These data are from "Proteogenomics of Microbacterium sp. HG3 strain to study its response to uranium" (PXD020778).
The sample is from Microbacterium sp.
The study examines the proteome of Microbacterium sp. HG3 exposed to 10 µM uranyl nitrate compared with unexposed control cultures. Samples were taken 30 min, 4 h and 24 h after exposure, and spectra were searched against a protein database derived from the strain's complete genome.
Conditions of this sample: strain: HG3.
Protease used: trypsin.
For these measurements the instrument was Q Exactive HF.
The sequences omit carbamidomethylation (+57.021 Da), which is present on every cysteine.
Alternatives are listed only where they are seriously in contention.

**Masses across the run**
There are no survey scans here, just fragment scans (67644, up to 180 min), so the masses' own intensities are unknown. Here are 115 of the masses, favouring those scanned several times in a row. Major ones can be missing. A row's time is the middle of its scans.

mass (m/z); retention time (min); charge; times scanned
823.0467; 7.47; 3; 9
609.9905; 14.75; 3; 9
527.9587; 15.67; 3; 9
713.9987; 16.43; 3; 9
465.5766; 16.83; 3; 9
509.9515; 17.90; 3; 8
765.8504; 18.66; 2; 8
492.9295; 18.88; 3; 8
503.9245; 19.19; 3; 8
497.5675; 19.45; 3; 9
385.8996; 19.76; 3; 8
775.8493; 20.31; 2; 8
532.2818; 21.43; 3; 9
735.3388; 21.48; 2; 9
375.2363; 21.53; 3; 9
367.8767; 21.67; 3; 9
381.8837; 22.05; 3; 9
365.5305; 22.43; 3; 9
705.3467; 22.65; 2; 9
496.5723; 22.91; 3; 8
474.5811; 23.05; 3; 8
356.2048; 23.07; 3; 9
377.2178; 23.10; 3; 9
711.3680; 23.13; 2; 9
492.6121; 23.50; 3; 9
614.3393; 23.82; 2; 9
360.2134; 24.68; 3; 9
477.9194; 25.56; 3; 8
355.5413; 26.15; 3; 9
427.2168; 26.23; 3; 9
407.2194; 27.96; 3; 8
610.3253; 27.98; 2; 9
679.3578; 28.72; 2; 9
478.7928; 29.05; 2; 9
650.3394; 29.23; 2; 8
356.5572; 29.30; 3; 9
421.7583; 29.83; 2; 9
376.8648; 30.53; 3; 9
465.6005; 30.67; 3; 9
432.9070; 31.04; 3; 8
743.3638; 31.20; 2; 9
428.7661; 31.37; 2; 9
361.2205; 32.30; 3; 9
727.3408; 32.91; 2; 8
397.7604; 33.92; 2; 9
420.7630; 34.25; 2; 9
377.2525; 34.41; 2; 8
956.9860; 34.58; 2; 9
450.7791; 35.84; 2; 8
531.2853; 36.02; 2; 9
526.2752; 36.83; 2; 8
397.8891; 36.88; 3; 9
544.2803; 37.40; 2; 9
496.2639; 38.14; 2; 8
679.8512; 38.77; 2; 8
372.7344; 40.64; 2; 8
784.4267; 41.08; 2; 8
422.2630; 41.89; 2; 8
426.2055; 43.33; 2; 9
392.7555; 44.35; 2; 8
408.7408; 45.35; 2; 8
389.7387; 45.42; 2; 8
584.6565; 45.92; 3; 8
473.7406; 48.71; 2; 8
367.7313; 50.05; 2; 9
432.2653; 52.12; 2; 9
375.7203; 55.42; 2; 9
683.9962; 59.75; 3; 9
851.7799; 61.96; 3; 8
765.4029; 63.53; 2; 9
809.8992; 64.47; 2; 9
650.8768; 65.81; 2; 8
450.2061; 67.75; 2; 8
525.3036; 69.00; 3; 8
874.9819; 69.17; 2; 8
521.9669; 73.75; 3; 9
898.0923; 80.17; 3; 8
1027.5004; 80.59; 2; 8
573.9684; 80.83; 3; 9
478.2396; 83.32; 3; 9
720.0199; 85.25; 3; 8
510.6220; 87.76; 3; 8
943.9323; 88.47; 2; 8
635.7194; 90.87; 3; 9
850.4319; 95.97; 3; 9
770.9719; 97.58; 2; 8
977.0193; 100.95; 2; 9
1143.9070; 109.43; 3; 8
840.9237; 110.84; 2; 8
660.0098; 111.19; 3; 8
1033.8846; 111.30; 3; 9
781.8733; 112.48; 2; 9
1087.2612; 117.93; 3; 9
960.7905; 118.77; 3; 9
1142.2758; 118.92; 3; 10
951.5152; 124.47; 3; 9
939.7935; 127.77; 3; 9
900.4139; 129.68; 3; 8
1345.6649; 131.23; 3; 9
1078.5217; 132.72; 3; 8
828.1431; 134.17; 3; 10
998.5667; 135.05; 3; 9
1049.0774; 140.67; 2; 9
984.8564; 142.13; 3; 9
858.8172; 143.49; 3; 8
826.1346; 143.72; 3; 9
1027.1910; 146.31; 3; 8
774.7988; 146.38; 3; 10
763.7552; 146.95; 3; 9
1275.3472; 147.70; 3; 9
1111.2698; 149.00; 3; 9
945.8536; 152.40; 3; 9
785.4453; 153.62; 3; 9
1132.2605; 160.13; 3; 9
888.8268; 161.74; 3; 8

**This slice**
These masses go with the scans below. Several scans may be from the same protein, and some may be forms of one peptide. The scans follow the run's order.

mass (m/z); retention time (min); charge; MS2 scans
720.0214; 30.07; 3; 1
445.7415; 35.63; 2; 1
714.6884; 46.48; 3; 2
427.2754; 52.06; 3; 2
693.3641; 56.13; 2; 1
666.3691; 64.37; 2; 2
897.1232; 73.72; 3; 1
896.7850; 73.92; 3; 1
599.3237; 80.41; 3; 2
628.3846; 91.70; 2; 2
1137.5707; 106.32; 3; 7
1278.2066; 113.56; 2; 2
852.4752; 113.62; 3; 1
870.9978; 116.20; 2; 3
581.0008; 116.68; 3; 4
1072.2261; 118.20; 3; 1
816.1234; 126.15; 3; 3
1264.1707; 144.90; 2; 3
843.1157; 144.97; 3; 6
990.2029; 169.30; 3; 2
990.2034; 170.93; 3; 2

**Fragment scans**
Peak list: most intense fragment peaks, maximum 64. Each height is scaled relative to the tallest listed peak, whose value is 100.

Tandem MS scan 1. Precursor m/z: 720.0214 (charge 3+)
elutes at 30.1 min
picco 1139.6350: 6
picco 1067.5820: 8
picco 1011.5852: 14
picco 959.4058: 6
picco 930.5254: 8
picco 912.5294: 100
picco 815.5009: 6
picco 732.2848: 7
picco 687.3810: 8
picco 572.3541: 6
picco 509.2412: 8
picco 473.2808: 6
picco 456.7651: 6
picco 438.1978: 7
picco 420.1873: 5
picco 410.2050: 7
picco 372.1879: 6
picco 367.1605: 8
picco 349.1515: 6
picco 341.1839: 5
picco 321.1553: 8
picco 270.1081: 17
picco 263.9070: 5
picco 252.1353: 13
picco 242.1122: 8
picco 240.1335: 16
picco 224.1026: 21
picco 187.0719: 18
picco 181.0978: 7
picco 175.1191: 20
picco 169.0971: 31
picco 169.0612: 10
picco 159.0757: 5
Interpreted peaks:
a2	159.0757
b2-H2O	169.0612
internal PA	169.0971
y1	175.1191
b2	187.0719
internal PAA	240.1335
b3-H2O	270.1081
internal PKD	341.1839
b4-H2O	367.1605
b5-H2O	438.1978
y8 2+	456.7651
y4	473.2808
b6-H2O	509.2412
y5	572.3541
y6	687.3810
y8	912.5294
y9	1011.5852
y10	1139.6350
Candidate: EGTPAATM(ox)EDQVPKDVVQAR (90%)

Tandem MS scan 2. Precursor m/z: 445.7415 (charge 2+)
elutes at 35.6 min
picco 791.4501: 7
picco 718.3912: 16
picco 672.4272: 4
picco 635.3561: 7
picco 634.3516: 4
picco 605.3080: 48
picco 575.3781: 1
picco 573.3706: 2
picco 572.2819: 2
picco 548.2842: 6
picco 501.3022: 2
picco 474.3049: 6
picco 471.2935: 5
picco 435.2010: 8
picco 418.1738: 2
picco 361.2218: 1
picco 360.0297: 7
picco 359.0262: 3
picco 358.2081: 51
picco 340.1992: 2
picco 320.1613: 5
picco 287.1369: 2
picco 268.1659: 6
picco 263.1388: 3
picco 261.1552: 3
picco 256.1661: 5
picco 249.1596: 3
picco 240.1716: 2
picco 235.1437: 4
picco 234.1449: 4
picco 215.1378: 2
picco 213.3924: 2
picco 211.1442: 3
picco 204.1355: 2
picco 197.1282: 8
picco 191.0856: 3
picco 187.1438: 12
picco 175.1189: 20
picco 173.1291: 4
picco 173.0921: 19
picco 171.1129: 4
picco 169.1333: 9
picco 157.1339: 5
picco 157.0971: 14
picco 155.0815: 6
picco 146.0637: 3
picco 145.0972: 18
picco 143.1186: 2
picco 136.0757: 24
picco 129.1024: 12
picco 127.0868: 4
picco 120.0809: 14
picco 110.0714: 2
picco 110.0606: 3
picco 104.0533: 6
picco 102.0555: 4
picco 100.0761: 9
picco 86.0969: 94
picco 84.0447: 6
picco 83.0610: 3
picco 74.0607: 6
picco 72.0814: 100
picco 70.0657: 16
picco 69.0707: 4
Interpreted peaks:
imm(T)	74.0607
imm(E-H2O)	84.0447
imm(L/I)	86.0969
imm(E)	102.0555
imm(M)	104.0533
a2	145.0972
b2-H2O	155.0815
b2	173.0921
y1	175.1189
b3-H2O	268.1659
y2-NH3	287.1369
y3-NH3	418.1738
y3	435.2010
y4	548.2842
y5	605.3080
y6	718.3912
Candidate: ATIGLMER (99%)
Apparently also in the isolation window: VGVYIPGGK, 2+, precursor 445.26. Ions: b2 157.0971, y2 204.1355, b3 256.1661, y3 261.1552, y4 358.2081, y5 471.2935, y6 634.3516

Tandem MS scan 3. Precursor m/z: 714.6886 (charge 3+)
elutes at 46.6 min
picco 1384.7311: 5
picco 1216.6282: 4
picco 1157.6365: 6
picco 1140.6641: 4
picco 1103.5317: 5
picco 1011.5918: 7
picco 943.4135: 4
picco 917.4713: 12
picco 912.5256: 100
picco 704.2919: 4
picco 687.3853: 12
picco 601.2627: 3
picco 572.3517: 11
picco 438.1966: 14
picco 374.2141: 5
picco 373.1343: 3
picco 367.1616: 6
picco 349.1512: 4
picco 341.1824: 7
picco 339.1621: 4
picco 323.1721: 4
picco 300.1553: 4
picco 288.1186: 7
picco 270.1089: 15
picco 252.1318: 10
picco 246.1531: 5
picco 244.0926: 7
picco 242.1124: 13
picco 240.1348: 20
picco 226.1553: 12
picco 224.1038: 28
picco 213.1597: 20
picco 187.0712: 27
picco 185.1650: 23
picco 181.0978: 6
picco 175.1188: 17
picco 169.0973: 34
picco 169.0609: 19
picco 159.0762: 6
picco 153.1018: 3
Relative to scan 1, the neutral mass is about 16.00 Da lighter. Recurring here: scan 1's b2, y1, y5, y8 and y9.
Interpreted peaks:
a2	159.0762
b2-H2O	169.0609
internal PA	169.0973
y1	175.1188
b2	187.0712
internal PK	226.1553
internal PAA	240.1348
internal DQ	244.0926
y2	246.1531
b3-H2O	270.1089
b3	288.1186
internal PKD	341.1824
b4-H2O	367.1616
internal EDQ	373.1343
y3	374.2141
b5-H2O	438.1966
y5	572.3517
internal PAATME	601.2627
y8	912.5256
y9	1011.5918
Candidate: EGTPAATMEDQVPKDVVQAR (90%)

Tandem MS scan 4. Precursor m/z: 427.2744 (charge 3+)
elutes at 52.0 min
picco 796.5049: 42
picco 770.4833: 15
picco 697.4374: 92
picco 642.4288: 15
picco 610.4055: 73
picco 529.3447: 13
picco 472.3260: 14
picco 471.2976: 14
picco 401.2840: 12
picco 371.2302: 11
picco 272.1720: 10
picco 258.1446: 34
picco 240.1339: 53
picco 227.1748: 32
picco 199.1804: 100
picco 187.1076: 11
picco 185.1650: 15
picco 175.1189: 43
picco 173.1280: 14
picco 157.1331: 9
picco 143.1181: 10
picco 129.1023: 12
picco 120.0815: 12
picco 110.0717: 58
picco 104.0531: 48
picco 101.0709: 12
Interpreted peaks:
y1	175.1189
internal VS	187.1076
a2	199.1804
b2	227.1748
internal LGS-H2O	240.1339
internal LGS	258.1446
y2	272.1720
b4	371.2302
y5	610.4055
y6	697.4374
y7	796.5049
Candidate: LLGSLVSPLKPR (99%)
Source protein: ABC transporter ATP-binding protein (PWF71_04830, A0AAJ5VCY7, Microbacterium maritypicum)

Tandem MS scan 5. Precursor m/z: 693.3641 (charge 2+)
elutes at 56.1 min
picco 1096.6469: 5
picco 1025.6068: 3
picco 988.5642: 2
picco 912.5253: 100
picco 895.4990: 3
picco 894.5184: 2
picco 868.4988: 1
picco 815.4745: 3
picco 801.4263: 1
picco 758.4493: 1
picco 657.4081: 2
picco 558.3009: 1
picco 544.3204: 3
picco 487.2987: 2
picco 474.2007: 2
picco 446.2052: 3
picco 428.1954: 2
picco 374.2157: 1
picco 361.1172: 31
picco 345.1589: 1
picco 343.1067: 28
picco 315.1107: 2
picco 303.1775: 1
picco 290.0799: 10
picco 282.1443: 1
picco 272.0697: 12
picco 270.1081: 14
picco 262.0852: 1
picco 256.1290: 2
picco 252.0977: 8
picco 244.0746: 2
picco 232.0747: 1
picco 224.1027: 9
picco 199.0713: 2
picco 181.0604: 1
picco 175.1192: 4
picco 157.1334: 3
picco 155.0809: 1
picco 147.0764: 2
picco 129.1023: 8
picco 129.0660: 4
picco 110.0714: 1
Interpreted peaks:
internal PG	155.0809
y1	175.1192
internal CA	232.0747
internal PGT	256.1290
a2	262.0852
b2-H2O	272.0697
b2	290.0799
y2	303.1775
b3-H2O	343.1067
internal CAI	345.1589
b3	361.1172
y3	374.2157
a4	446.2052
b4	474.2007
y4	487.2987
y5	544.3204
y6	657.4081
y7	758.4493
y8	815.4745
y9-H2O	894.5184
y9-NH3	895.4990
y9	912.5253
y10	1025.6068
y11	1096.6469
Candidate: ECAIPGTLGLAQR (99%)
Source protein: DUF917 domain-containing protein (NMQ05_01570, A0ACD4B6C6, Microbacterium maritypicum)

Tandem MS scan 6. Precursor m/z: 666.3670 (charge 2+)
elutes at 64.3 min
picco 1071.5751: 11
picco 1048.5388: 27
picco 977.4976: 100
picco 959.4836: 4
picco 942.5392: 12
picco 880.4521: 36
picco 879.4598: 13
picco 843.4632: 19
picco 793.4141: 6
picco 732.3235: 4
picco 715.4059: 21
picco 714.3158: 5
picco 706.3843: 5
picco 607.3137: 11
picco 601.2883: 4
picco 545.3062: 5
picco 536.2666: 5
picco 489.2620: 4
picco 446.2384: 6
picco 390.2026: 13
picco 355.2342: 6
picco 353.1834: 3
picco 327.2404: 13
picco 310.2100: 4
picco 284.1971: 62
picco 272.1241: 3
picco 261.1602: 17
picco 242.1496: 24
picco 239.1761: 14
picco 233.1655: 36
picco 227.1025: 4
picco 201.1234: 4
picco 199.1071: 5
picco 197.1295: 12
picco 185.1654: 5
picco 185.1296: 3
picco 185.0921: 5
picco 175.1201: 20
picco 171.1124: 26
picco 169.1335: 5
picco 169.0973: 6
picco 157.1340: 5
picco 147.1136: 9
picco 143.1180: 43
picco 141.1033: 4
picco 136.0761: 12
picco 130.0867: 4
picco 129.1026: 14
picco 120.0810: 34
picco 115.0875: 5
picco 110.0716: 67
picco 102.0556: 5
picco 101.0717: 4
Interpreted peaks:
imm(E)	102.0556
y1-H2O	129.1026
y1-NH3	130.0867
internal AP-CO	141.1033
a2	143.1180
y1	147.1136
internal IA-CO	157.1340
internal AP	169.0973
b2	171.1124
internal PS	185.0921
internal IA	185.1296
internal VT	201.1234
internal GIA	242.1496
internal PSS	272.1241
b3	284.1971
a4	327.2404
b4	355.2342
y9 2+	489.2620
internal PSSVTE	601.2883
y5	607.3137
y6	706.3843
y7	793.4141
y8	880.4521
y9-H2O	959.4836
y9	977.4976
y10	1048.5388
Candidate: LGIAPSSVTEMVK (95%)
Source protein: Metal-dependent transcriptional regulator (NMQ05_16485, A0ACD4B5F3, Microbacterium maritypicum)
Apparently also in the isolation window: FLEVQGIVSPSR, 2+, precursor 666.37. Ions: y1 175.1201, b2 261.1602, b3 390.2026, y4 446.2384, y5 545.3062, y9 942.5392, y10 1071.5751

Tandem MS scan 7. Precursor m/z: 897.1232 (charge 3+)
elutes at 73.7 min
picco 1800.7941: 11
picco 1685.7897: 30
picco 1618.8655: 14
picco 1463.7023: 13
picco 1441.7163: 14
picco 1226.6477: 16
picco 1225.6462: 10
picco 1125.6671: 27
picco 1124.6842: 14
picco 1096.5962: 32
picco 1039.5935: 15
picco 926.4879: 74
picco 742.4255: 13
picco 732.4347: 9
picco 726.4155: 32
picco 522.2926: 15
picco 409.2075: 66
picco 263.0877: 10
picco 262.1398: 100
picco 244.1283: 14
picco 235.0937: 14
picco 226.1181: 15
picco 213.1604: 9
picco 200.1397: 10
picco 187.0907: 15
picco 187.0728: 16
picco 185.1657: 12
Interpreted peaks:
a2	185.1657
internal DA	187.0728
b2	213.1604
y2-H2O	244.1283
y2	262.1398
y3	409.2075
y4	522.2926
b6	726.4155
y6	732.4347
b8	926.4879
b9	1039.5935
b10	1096.5962
b11	1225.6462
b11 M+1	1226.6477
b13	1441.7163
y12	1463.7023
b15	1685.7897
b16	1800.7941
Candidate: VLERLDAELGETDEDDRPILFDK via the M+1 peak (99%)

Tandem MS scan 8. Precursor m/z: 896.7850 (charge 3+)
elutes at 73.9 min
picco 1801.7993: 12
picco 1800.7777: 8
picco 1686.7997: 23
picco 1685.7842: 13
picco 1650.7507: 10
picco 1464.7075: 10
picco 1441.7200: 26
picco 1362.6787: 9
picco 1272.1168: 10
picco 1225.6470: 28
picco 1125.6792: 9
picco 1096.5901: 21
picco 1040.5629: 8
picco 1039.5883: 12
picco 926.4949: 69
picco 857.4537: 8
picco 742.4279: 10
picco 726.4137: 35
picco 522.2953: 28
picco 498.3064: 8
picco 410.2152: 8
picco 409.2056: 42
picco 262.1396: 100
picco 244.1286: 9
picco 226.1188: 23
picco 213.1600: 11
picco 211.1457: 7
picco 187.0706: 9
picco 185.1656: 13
Interpreted peaks:
a2	185.1656
internal DA	187.0706
internal PI	211.1457
b2	213.1600
y2-H2O	244.1286
y2	262.1396
y3	409.2056
b4	498.3064
y4	522.2953
b6	726.4137
b8	926.4949
b9	1039.5883
b10	1096.5901
b11	1225.6470
y11	1362.6787
b13	1441.7200
b15	1685.7842
b15 M+1	1686.7997
b16	1800.7777
Candidate: VLERLDAELGETDEDDRPILFDK (99%)

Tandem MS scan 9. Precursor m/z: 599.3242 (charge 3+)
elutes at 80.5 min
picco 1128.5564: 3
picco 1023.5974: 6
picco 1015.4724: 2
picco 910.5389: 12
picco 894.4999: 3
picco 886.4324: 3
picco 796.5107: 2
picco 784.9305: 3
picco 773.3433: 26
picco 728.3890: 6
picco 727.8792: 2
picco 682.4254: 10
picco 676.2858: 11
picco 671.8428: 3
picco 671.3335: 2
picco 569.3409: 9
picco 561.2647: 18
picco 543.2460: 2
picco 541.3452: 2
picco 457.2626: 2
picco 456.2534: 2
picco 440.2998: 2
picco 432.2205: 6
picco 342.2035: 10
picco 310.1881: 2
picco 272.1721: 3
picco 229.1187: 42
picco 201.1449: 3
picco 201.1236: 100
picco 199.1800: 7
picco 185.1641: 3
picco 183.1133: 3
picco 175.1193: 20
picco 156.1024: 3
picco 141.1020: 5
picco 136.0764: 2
Interpreted peaks:
y1	175.1193
a2	201.1236
b2	229.1187
b3	342.2035
y3	432.2205
internal ILGR	440.2998
y4	561.2647
y5	676.2858
y12 2+	727.8792
y6	773.3433
y7	886.4324
b8	910.5389
y8	1015.4724
y9	1128.5564
Candidate: DLILGRLELPDEQER (99%)

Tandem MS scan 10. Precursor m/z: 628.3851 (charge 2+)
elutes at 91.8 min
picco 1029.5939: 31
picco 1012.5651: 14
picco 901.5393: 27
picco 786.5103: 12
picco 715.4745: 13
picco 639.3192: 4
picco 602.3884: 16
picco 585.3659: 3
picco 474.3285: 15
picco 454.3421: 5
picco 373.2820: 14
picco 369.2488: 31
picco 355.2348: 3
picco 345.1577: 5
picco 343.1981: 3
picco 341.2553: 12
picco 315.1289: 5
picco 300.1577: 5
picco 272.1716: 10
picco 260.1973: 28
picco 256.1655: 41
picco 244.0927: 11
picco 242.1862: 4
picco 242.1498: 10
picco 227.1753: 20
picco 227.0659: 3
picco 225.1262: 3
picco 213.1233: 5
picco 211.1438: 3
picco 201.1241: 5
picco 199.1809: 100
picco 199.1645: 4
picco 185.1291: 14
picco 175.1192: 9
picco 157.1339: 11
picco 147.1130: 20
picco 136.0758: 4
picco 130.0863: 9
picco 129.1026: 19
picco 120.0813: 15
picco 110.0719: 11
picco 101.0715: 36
Interpreted peaks:
imm(Q)	101.0715
y1-H2O	129.1026
y1-NH3	130.0863
y1	147.1130
internal AL-CO	157.1339
internal AL	185.1291
a2	199.1809
b2	227.1753
internal IQ	242.1498
y2-H2O	242.1862
internal QD	244.0927
y2	260.1973
internal DAL	300.1577
internal QDA	315.1289
internal LQT	343.1981
b3	355.2348
y3	373.2820
y4	474.3285
y5-NH3	585.3659
y5	602.3884
y6	715.4745
y7	786.5103
y8	901.5393
y9-NH3	1012.5651
y9	1029.5939
Candidate: LIQDALQTLLK (99%)
Source protein: ABC transporter ATP-binding protein (PWF71_04830, A0AAJ5VCY7, Microbacterium maritypicum)

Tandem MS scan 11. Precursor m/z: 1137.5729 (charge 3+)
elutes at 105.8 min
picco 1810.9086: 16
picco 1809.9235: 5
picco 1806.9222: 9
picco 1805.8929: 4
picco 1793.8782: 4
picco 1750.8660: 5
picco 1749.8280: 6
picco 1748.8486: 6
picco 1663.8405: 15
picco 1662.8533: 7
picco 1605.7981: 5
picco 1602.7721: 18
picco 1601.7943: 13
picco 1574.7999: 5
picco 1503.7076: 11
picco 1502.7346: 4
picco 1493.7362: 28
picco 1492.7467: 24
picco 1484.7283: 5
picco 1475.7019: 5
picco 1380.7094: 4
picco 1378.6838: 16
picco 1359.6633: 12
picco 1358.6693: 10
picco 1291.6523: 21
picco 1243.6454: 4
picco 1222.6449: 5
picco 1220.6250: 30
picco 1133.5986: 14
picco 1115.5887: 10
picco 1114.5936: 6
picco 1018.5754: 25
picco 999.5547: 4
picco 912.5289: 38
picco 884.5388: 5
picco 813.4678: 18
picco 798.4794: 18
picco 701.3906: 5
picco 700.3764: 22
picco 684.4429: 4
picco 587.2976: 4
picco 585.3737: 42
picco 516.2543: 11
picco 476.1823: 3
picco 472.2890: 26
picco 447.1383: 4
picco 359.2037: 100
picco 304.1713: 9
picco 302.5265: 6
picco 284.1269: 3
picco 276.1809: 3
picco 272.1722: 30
Interpreted peaks:
y2	272.1722
a2	276.1809
internal PDA	284.1269
b2	304.1713
y3	359.2037
internal SDED	447.1383
y4	472.2890
b4	516.2543
y5	585.3737
b5	587.2976
y6	684.4429
b6	700.3764
y7	798.4794
b7	813.4678
a8	884.5388
b8	912.5289
b9	999.5547
y9	1018.5754
b10	1114.5936
y10-H2O	1115.5887
y10	1133.5986
y11	1220.6250
b11	1243.6454
y12	1291.6523
b12	1358.6693
b12 M+1	1359.6633
y13	1378.6838
y14-NH3	1475.7019
b14-H2O	1484.7283
y14	1492.7467
b14	1502.7346
b15	1601.7943
y15	1605.7981
y16	1662.8533
b16	1748.8486
b17	1805.8929
y17	1809.9235
Candidate: RFPDAILVSDEDGSVFGLNSASDGYNVIISPR (99%)

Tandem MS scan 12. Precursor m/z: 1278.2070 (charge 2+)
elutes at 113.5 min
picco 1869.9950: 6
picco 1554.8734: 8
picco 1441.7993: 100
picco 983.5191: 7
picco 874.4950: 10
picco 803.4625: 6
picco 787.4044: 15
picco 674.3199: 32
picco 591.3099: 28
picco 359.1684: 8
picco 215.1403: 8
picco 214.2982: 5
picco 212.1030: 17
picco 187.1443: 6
Interpreted peaks:
a2	187.1443
internal PN	212.1030
b2	215.1403
internal PNF	359.1684
y7	591.3099
y9	803.4625
y10	874.4950
b9-H2O	983.5191
y16	1441.7993
y17	1554.8734
y20	1869.9950
Candidate: TILPNFSLDIPAGQTIALVGTTGAGK (90%)
Source protein: ABC transporter ATP-binding protein (PWF71_04830, A0AAJ5VCY7, Microbacterium maritypicum)

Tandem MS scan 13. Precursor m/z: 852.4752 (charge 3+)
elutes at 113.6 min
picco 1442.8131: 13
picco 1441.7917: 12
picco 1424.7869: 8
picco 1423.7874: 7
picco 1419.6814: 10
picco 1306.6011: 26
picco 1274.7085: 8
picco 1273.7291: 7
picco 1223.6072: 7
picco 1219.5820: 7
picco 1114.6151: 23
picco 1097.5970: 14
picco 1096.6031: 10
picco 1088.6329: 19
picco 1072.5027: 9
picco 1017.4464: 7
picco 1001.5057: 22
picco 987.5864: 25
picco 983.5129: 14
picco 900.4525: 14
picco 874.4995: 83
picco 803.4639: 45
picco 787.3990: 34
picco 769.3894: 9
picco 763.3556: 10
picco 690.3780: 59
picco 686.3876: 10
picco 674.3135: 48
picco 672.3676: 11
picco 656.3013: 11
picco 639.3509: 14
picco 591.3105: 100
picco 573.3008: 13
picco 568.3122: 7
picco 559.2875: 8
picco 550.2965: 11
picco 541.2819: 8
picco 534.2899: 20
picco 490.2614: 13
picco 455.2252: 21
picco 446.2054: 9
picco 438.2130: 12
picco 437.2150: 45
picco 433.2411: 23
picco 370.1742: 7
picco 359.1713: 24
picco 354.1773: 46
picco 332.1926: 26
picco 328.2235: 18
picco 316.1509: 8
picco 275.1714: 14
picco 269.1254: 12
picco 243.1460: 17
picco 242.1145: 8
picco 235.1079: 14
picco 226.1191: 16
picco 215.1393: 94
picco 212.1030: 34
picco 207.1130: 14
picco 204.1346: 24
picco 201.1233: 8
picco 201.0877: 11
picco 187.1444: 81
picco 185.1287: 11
Same neutral mass as scan 12, in a different charge state and at about the same time. Recurring here: scan 12's b2, y7, y9, y10 and y16.
Interpreted peaks:
internal IA	185.1287
a2	187.1444
internal SL	201.1233
y2	204.1346
internal FS-CO	207.1130
internal PN	212.1030
b2	215.1393
internal PAG	226.1191
internal FS	235.1079
y3	275.1714
internal SLD	316.1509
b3	328.2235
y4	332.1926
internal PAGQ	354.1773
internal PNF	359.1713
y5	433.2411
internal PNFS	446.2054
internal PAGQT	455.2252
y6	534.2899
internal PNFSL	559.2875
internal PAGQTI	568.3122
y7-H2O	573.3008
y7	591.3105
y8-H2O	672.3676
internal PNFSLD	674.3135
b6	686.3876
y8	690.3780
y9	803.4639
y10	874.4995
b9-H2O	983.5129
y11	987.5864
y12	1088.6329
b10-H2O	1096.6031
b10-NH3	1097.5970
b10	1114.6151
y16-H2O	1423.7874
y16-NH3	1424.7869
y16	1441.7917
Candidate: TILPNFSLDIPAGQTIALVGTTGAGK (99%)
Source protein: ABC transporter ATP-binding protein (PWF71_04830, A0AAJ5VCY7, Microbacterium maritypicum)

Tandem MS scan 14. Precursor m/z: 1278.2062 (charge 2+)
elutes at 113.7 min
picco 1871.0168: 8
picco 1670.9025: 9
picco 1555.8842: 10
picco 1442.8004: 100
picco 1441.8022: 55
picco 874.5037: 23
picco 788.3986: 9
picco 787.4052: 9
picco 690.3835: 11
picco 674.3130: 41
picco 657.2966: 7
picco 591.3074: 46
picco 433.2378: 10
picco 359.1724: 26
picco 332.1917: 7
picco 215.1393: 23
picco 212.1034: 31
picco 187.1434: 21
Same precursor as scan 12 and at about the same time. The peaks in common include scan 12's b2, y7, y10 and y16.
Interpreted peaks:
a2	187.1434
internal PN	212.1034
b2	215.1393
y4	332.1917
internal PNF	359.1724
y5	433.2378
y7	591.3074
internal PNFSLD	674.3130
y8	690.3835
y10	874.5037
y16	1441.8022
Candidate: TILPNFSLDIPAGQTIALVGTTGAGK (90%)
Source protein: ABC transporter ATP-binding protein (PWF71_04830, A0AAJ5VCY7, Microbacterium maritypicum)

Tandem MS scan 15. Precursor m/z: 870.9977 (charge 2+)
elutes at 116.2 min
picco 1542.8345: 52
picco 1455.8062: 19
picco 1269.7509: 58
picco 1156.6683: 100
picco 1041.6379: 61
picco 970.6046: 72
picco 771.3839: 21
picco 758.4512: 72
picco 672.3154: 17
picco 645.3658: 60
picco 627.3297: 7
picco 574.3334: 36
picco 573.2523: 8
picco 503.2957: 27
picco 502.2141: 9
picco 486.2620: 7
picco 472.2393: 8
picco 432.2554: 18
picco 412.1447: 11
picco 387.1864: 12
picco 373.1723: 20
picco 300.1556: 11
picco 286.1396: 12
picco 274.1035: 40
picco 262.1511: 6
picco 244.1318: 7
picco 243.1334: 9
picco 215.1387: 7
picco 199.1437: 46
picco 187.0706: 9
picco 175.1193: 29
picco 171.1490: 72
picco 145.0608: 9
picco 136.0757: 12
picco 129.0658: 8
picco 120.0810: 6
Interpreted peaks:
internal AG	129.0658
internal SG	145.0608
a2	171.1490
y1	175.1193
internal GE	187.0706
b2	199.1437
internal EL-CO	215.1387
internal EL	243.1334
y2	262.1511
internal SGE	274.1035
internal DAV	286.1396
internal GEL	300.1556
internal VSGE	373.1723
internal SGEL	387.1864
y4	432.2554
b5	472.2393
y5-NH3	486.2620
y5	503.2957
y6	574.3334
y7	645.3658
y8	758.4512
b8	771.3839
y10	970.6046
y11	1041.6379
y12	1156.6683
y13	1269.7509
y15	1455.8062
y16	1542.8345
Candidate: VVSGELDAVILAAAGLSR (99%)

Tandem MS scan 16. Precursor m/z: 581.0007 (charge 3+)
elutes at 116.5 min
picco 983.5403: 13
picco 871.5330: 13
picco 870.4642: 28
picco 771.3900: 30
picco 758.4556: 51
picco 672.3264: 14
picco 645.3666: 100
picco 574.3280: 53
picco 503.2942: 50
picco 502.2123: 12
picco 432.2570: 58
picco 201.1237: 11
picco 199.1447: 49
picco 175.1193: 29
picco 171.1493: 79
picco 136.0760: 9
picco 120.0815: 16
Same neutral mass as scan 15, in a different charge state and at about the same time. Shared peaks include that scan's b2, b8, y1, y4, y5, y6, y7 and y8.
Interpreted peaks:
a2	171.1493
y1	175.1193
b2	199.1447
internal LS	201.1237
y4	432.2570
y5	503.2942
y6	574.3280
y7	645.3666
y8	758.4556
b8	771.3900
b9	870.4642
y9	871.5330
b10	983.5403
Candidate: VVSGELDAVILAAAGLSR (99%)

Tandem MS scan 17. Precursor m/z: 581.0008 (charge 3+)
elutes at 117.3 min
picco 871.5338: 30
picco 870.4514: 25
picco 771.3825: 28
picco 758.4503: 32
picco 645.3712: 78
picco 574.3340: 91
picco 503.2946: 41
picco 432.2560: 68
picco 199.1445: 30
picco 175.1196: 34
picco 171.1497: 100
The same neutral mass as scan 15, at another charge. Shared peaks include that scan's b2, b8, y1, y4, y5, y6, y7 and y8.
Interpreted peaks:
a2	171.1497
y1	175.1196
b2	199.1445
y4	432.2560
y5	503.2946
y6	574.3340
y7	645.3712
y8	758.4503
b8	771.3825
b9	870.4514
y9	871.5338
Candidate: VVSGELDAVILAAAGLSR (99%)

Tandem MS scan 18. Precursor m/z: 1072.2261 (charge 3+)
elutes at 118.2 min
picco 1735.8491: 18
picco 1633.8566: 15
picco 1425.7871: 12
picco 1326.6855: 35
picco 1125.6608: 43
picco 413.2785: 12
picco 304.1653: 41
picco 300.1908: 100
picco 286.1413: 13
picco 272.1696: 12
Interpreted peaks:
b3	300.1908
b4	413.2785
y11	1125.6608
y14	1425.7871
y16	1633.8566
Candidate: TVVIAGADAGPDAEEIAHAGGWPLIAEIVSGAR via the M+1 peak (40%); else TVVIAGADAGPDAEELAHAGGWPLIAEIVSGAR via the M+1 peak (20%)

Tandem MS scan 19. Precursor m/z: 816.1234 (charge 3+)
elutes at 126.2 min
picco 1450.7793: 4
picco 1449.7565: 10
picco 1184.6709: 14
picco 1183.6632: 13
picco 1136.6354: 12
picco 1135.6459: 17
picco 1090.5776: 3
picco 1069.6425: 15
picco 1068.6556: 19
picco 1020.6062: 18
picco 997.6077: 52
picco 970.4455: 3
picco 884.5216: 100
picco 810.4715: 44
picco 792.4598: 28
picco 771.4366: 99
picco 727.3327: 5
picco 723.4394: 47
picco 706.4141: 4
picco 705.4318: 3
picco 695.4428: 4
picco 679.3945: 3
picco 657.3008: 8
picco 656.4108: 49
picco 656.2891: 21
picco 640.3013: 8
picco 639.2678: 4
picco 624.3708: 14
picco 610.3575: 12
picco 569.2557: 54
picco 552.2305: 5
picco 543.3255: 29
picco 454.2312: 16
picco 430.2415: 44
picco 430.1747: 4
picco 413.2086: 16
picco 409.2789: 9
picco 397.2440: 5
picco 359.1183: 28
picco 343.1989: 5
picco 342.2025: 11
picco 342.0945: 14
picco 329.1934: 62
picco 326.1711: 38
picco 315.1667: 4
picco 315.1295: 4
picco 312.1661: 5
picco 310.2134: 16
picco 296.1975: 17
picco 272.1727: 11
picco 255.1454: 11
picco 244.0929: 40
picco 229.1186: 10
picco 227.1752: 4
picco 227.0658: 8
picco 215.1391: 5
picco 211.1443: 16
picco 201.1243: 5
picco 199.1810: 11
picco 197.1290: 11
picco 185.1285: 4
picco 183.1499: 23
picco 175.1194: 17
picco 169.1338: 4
Interpreted peaks:
internal PV-CO	169.1338
y1	175.1194
a2	183.1499
internal AL	185.1285
internal PV	197.1290
internal LI-CO	199.1810
internal VT	201.1243
b2	211.1443
internal LT	215.1391
internal LI	227.1752
internal LD	229.1186
internal DQ	244.0929
y2-NH3	255.1454
y2	272.1727
internal PVV	296.1975
b3	310.2134
y3-NH3	312.1661
internal QDA	315.1295
internal VTN	315.1667
internal PLD	326.1711
y3	329.1934
internal LID	342.2025
internal DQD	359.1183
internal PVVT	397.2440
b4	409.2789
y4	430.2415
internal PLDQ	454.2312
y5	543.3255
internal PLDQD	569.2557
internal PVVTNV	610.3575
b6	624.3708
y6	656.4108
a7	695.4428
b7-H2O	705.4318
b7-NH3	706.4141
b7	723.4394
y7	771.4366
b8-H2O	792.4598
b8	810.4715
y8	884.5216
y9	997.6077
b10	1020.6062
b11	1135.6459
y11	1183.6632
y11 M+1	1184.6709
b14	1449.7565
Candidate: LPVVTNVSPLDQDALIDILTGPR (99%)

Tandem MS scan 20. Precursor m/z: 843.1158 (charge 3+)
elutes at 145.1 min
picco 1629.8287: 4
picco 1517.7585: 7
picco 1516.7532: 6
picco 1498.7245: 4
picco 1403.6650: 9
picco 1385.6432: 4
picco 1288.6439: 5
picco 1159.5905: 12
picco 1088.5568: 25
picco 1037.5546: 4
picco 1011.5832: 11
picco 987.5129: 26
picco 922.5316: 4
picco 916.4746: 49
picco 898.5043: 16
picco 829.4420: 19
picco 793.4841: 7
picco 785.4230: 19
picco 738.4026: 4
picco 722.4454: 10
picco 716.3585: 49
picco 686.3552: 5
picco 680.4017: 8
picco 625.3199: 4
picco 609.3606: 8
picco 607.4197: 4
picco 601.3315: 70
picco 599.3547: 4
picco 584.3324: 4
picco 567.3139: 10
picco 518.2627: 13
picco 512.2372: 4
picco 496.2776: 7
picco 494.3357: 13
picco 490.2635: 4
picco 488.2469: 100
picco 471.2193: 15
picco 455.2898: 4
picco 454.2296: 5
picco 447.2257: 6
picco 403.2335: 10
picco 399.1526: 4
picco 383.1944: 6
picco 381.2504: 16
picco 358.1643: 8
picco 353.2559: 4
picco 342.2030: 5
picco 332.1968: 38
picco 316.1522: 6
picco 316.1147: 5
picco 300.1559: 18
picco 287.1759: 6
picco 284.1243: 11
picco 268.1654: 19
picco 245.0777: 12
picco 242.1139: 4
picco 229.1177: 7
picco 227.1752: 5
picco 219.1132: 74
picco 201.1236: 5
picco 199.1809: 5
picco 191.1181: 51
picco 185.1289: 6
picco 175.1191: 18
Interpreted peaks:
y1	175.1191
internal LA	185.1289
a2	191.1181
internal LI-CO	199.1809
internal SL	201.1236
b2	219.1132
internal LI	227.1752
internal LD	229.1177
internal DE	245.0777
internal PAV	268.1654
internal ADP	284.1243
internal LAD	300.1559
internal DEA	316.1147
internal SLD	316.1522
b3	332.1968
internal ILD	342.2030
internal LDE	358.1643
internal PAVL	381.2504
internal DPAV	383.1944
b4	403.2335
internal FLAD	447.2257
internal LILD	455.2898
y4-NH3	471.2193
y4	488.2469
a5	490.2635
internal PAVLI	494.3357
b5	518.2627
y5	601.3315
internal PAVLIL	607.4197
b7	686.3552
y6	716.3585
b8	785.4230
y7	829.4420
b9	898.5043
y8	916.4746
y9	987.5129
b10	1011.5832
y10	1088.5568
y11	1159.5905
y12	1288.6439
y13-H2O	1385.6432
y13	1403.6650
y14	1516.7532
y14 M+1	1517.7585
y15	1629.8287
Candidate: AFLADPAVLILDEATASLDIPSER (99%)
Source protein: ABC transporter ATP-binding protein (PWF71_04830, A0AAJ5VCY7, Microbacterium maritypicum)

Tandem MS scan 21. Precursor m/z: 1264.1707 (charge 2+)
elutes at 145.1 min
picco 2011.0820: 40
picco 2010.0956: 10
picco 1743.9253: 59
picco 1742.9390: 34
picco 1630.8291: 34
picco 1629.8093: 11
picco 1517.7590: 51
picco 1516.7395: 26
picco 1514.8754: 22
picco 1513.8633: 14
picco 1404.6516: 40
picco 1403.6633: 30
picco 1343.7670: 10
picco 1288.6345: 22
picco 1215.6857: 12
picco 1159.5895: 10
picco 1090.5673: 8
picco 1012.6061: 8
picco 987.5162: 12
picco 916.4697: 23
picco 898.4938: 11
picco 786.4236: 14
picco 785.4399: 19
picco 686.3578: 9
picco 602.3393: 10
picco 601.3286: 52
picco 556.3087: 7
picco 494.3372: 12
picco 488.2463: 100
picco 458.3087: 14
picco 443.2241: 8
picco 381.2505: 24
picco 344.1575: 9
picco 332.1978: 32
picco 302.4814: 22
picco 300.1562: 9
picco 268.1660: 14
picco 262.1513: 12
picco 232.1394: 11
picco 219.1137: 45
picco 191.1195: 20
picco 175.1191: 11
Same neutral mass as scan 20, in a different charge state and at about the same time. The peaks in common include scan 20's y5, y8, y9, y11, y12, y13, y14 and y15.
Interpreted peaks:
y1	175.1191
a2	191.1195
b2	219.1137
internal PAV	268.1660
internal LAD	300.1562
b3	332.1978
internal PAVL	381.2505
y4	488.2463
internal PAVLI	494.3372
y5	601.3286
b7	686.3578
b9	898.4938
y8	916.4697
y9	987.5162
y11	1159.5895
y12	1288.6345
y13	1403.6633
y14	1516.7395
y15	1629.8093
y16	1742.9390
y19	2010.0956
Candidate: AFLADPAVLILDEATASLDIPSER (99%)
Source protein: ABC transporter ATP-binding protein (PWF71_04830, A0AAJ5VCY7, Microbacterium maritypicum)

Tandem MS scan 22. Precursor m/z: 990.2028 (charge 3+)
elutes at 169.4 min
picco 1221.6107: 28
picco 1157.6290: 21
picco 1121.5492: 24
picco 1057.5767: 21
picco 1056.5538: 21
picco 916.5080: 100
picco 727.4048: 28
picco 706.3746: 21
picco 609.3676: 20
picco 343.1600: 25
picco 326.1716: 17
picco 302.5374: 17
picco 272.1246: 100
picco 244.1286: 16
Interpreted peaks:
a3	244.1286
b3	272.1246
internal PDL	326.1716
y6	706.3746
b8	727.4048
y8	916.5080
y11	1221.6107
Candidate: DGVLAAVTPDLIAVLDLATGM(ox)PITTESLR (60%)
Source protein: DUF917 domain-containing protein (NMQ05_01570, A0ACD4B6C6, Microbacterium maritypicum), if the peptide is right

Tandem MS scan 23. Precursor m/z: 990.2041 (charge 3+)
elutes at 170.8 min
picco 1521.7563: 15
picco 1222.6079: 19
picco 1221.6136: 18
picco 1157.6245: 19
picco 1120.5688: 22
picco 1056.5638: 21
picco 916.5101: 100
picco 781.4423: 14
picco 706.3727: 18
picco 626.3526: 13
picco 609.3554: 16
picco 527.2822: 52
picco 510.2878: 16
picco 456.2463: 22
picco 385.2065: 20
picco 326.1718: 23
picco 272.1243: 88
Interpreted peaks:
b3	272.1243
internal PDL	326.1718
b4	385.2065
b5	456.2463
b6	527.2822
b7	626.3526
y6	706.3727
y8	916.5101
y10-CH4SO	1056.5638
y10	1120.5688
y11	1221.6136
y11 M+1	1222.6079
Candidate: DGVLAAVTPDLIAVLDLATGM(ox)PITTESLR (90%)
Source protein: DUF917 domain-containing protein (NMQ05_01570, A0ACD4B6C6, Microbacterium maritypicum)

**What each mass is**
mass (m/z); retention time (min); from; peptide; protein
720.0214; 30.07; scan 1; EGTPAATM(ox)EDQVPKDVVQAR; -
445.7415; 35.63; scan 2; ATIGLMER; -
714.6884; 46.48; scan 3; EGTPAATMEDQVPKDVVQAR; -
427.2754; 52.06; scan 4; LLGSLVSPLKPR; ABC transporter ATP-binding protein (A0AAJ5VCY7)
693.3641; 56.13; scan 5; ECAIPGTLGLAQR; DUF917 domain-containing protein (A0ACD4B6C6)
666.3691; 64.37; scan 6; LGIAPSSVTEMVK; Metal-dependent transcriptional regulator (A0ACD4B5F3)
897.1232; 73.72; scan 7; VLERLDAELGETDEDDRPILFDK via the M+1 peak; -
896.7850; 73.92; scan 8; VLERLDAELGETDEDDRPILFDK; -
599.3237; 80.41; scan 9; DLILGRLELPDEQER; -
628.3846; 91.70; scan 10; LIQDALQTLLK; ABC transporter ATP-binding protein (A0AAJ5VCY7)
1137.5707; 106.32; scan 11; RFPDAILVSDEDGSVFGLNSASDGYNVIISPR; -
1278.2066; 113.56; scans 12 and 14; TILPNFSLDIPAGQTIALVGTTGAGK; ABC transporter ATP-binding protein (A0AAJ5VCY7)
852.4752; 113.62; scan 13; TILPNFSLDIPAGQTIALVGTTGAGK; ABC transporter ATP-binding protein (A0AAJ5VCY7)
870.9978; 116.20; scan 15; VVSGELDAVILAAAGLSR; -
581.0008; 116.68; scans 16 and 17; VVSGELDAVILAAAGLSR; -
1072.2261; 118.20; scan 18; TVVIAGADAGPDAEEIAHAGGWPLIAEIVSGAR via the M+1 peak (only a guess); -
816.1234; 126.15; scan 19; LPVVTNVSPLDQDALIDILTGPR; -
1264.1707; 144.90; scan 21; AFLADPAVLILDEATASLDIPSER; ABC transporter ATP-binding protein (A0AAJ5VCY7)
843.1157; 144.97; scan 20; AFLADPAVLILDEATASLDIPSER; ABC transporter ATP-binding protein (A0AAJ5VCY7)
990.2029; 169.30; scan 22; DGVLAAVTPDLIAVLDLATGM(ox)PITTESLR (uncertain); DUF917 domain-containing protein (A0ACD4B6C6), if the peptide is right
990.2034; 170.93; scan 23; DGVLAAVTPDLIAVLDLATGM(ox)PITTESLR; DUF917 domain-containing protein (A0ACD4B6C6)

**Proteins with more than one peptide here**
- Scans 4, 10, 12, 13, 14, 20 and 21: 4 peptides of ABC transporter ATP-binding protein (PWF71_04830, A0AAJ5VCY7, Microbacterium maritypicum). These scans cover residues 31-42, 378-403 and 514-548 of its 604 residues.
- Scans 5 and 23: 2 peptides of DUF917 domain-containing protein (NMQ05_01570, A0ACD4B6C6, Microbacterium maritypicum). These scans cover residues 205-217 and 298-326 of its 382 residues. Scan 22 may belong here too.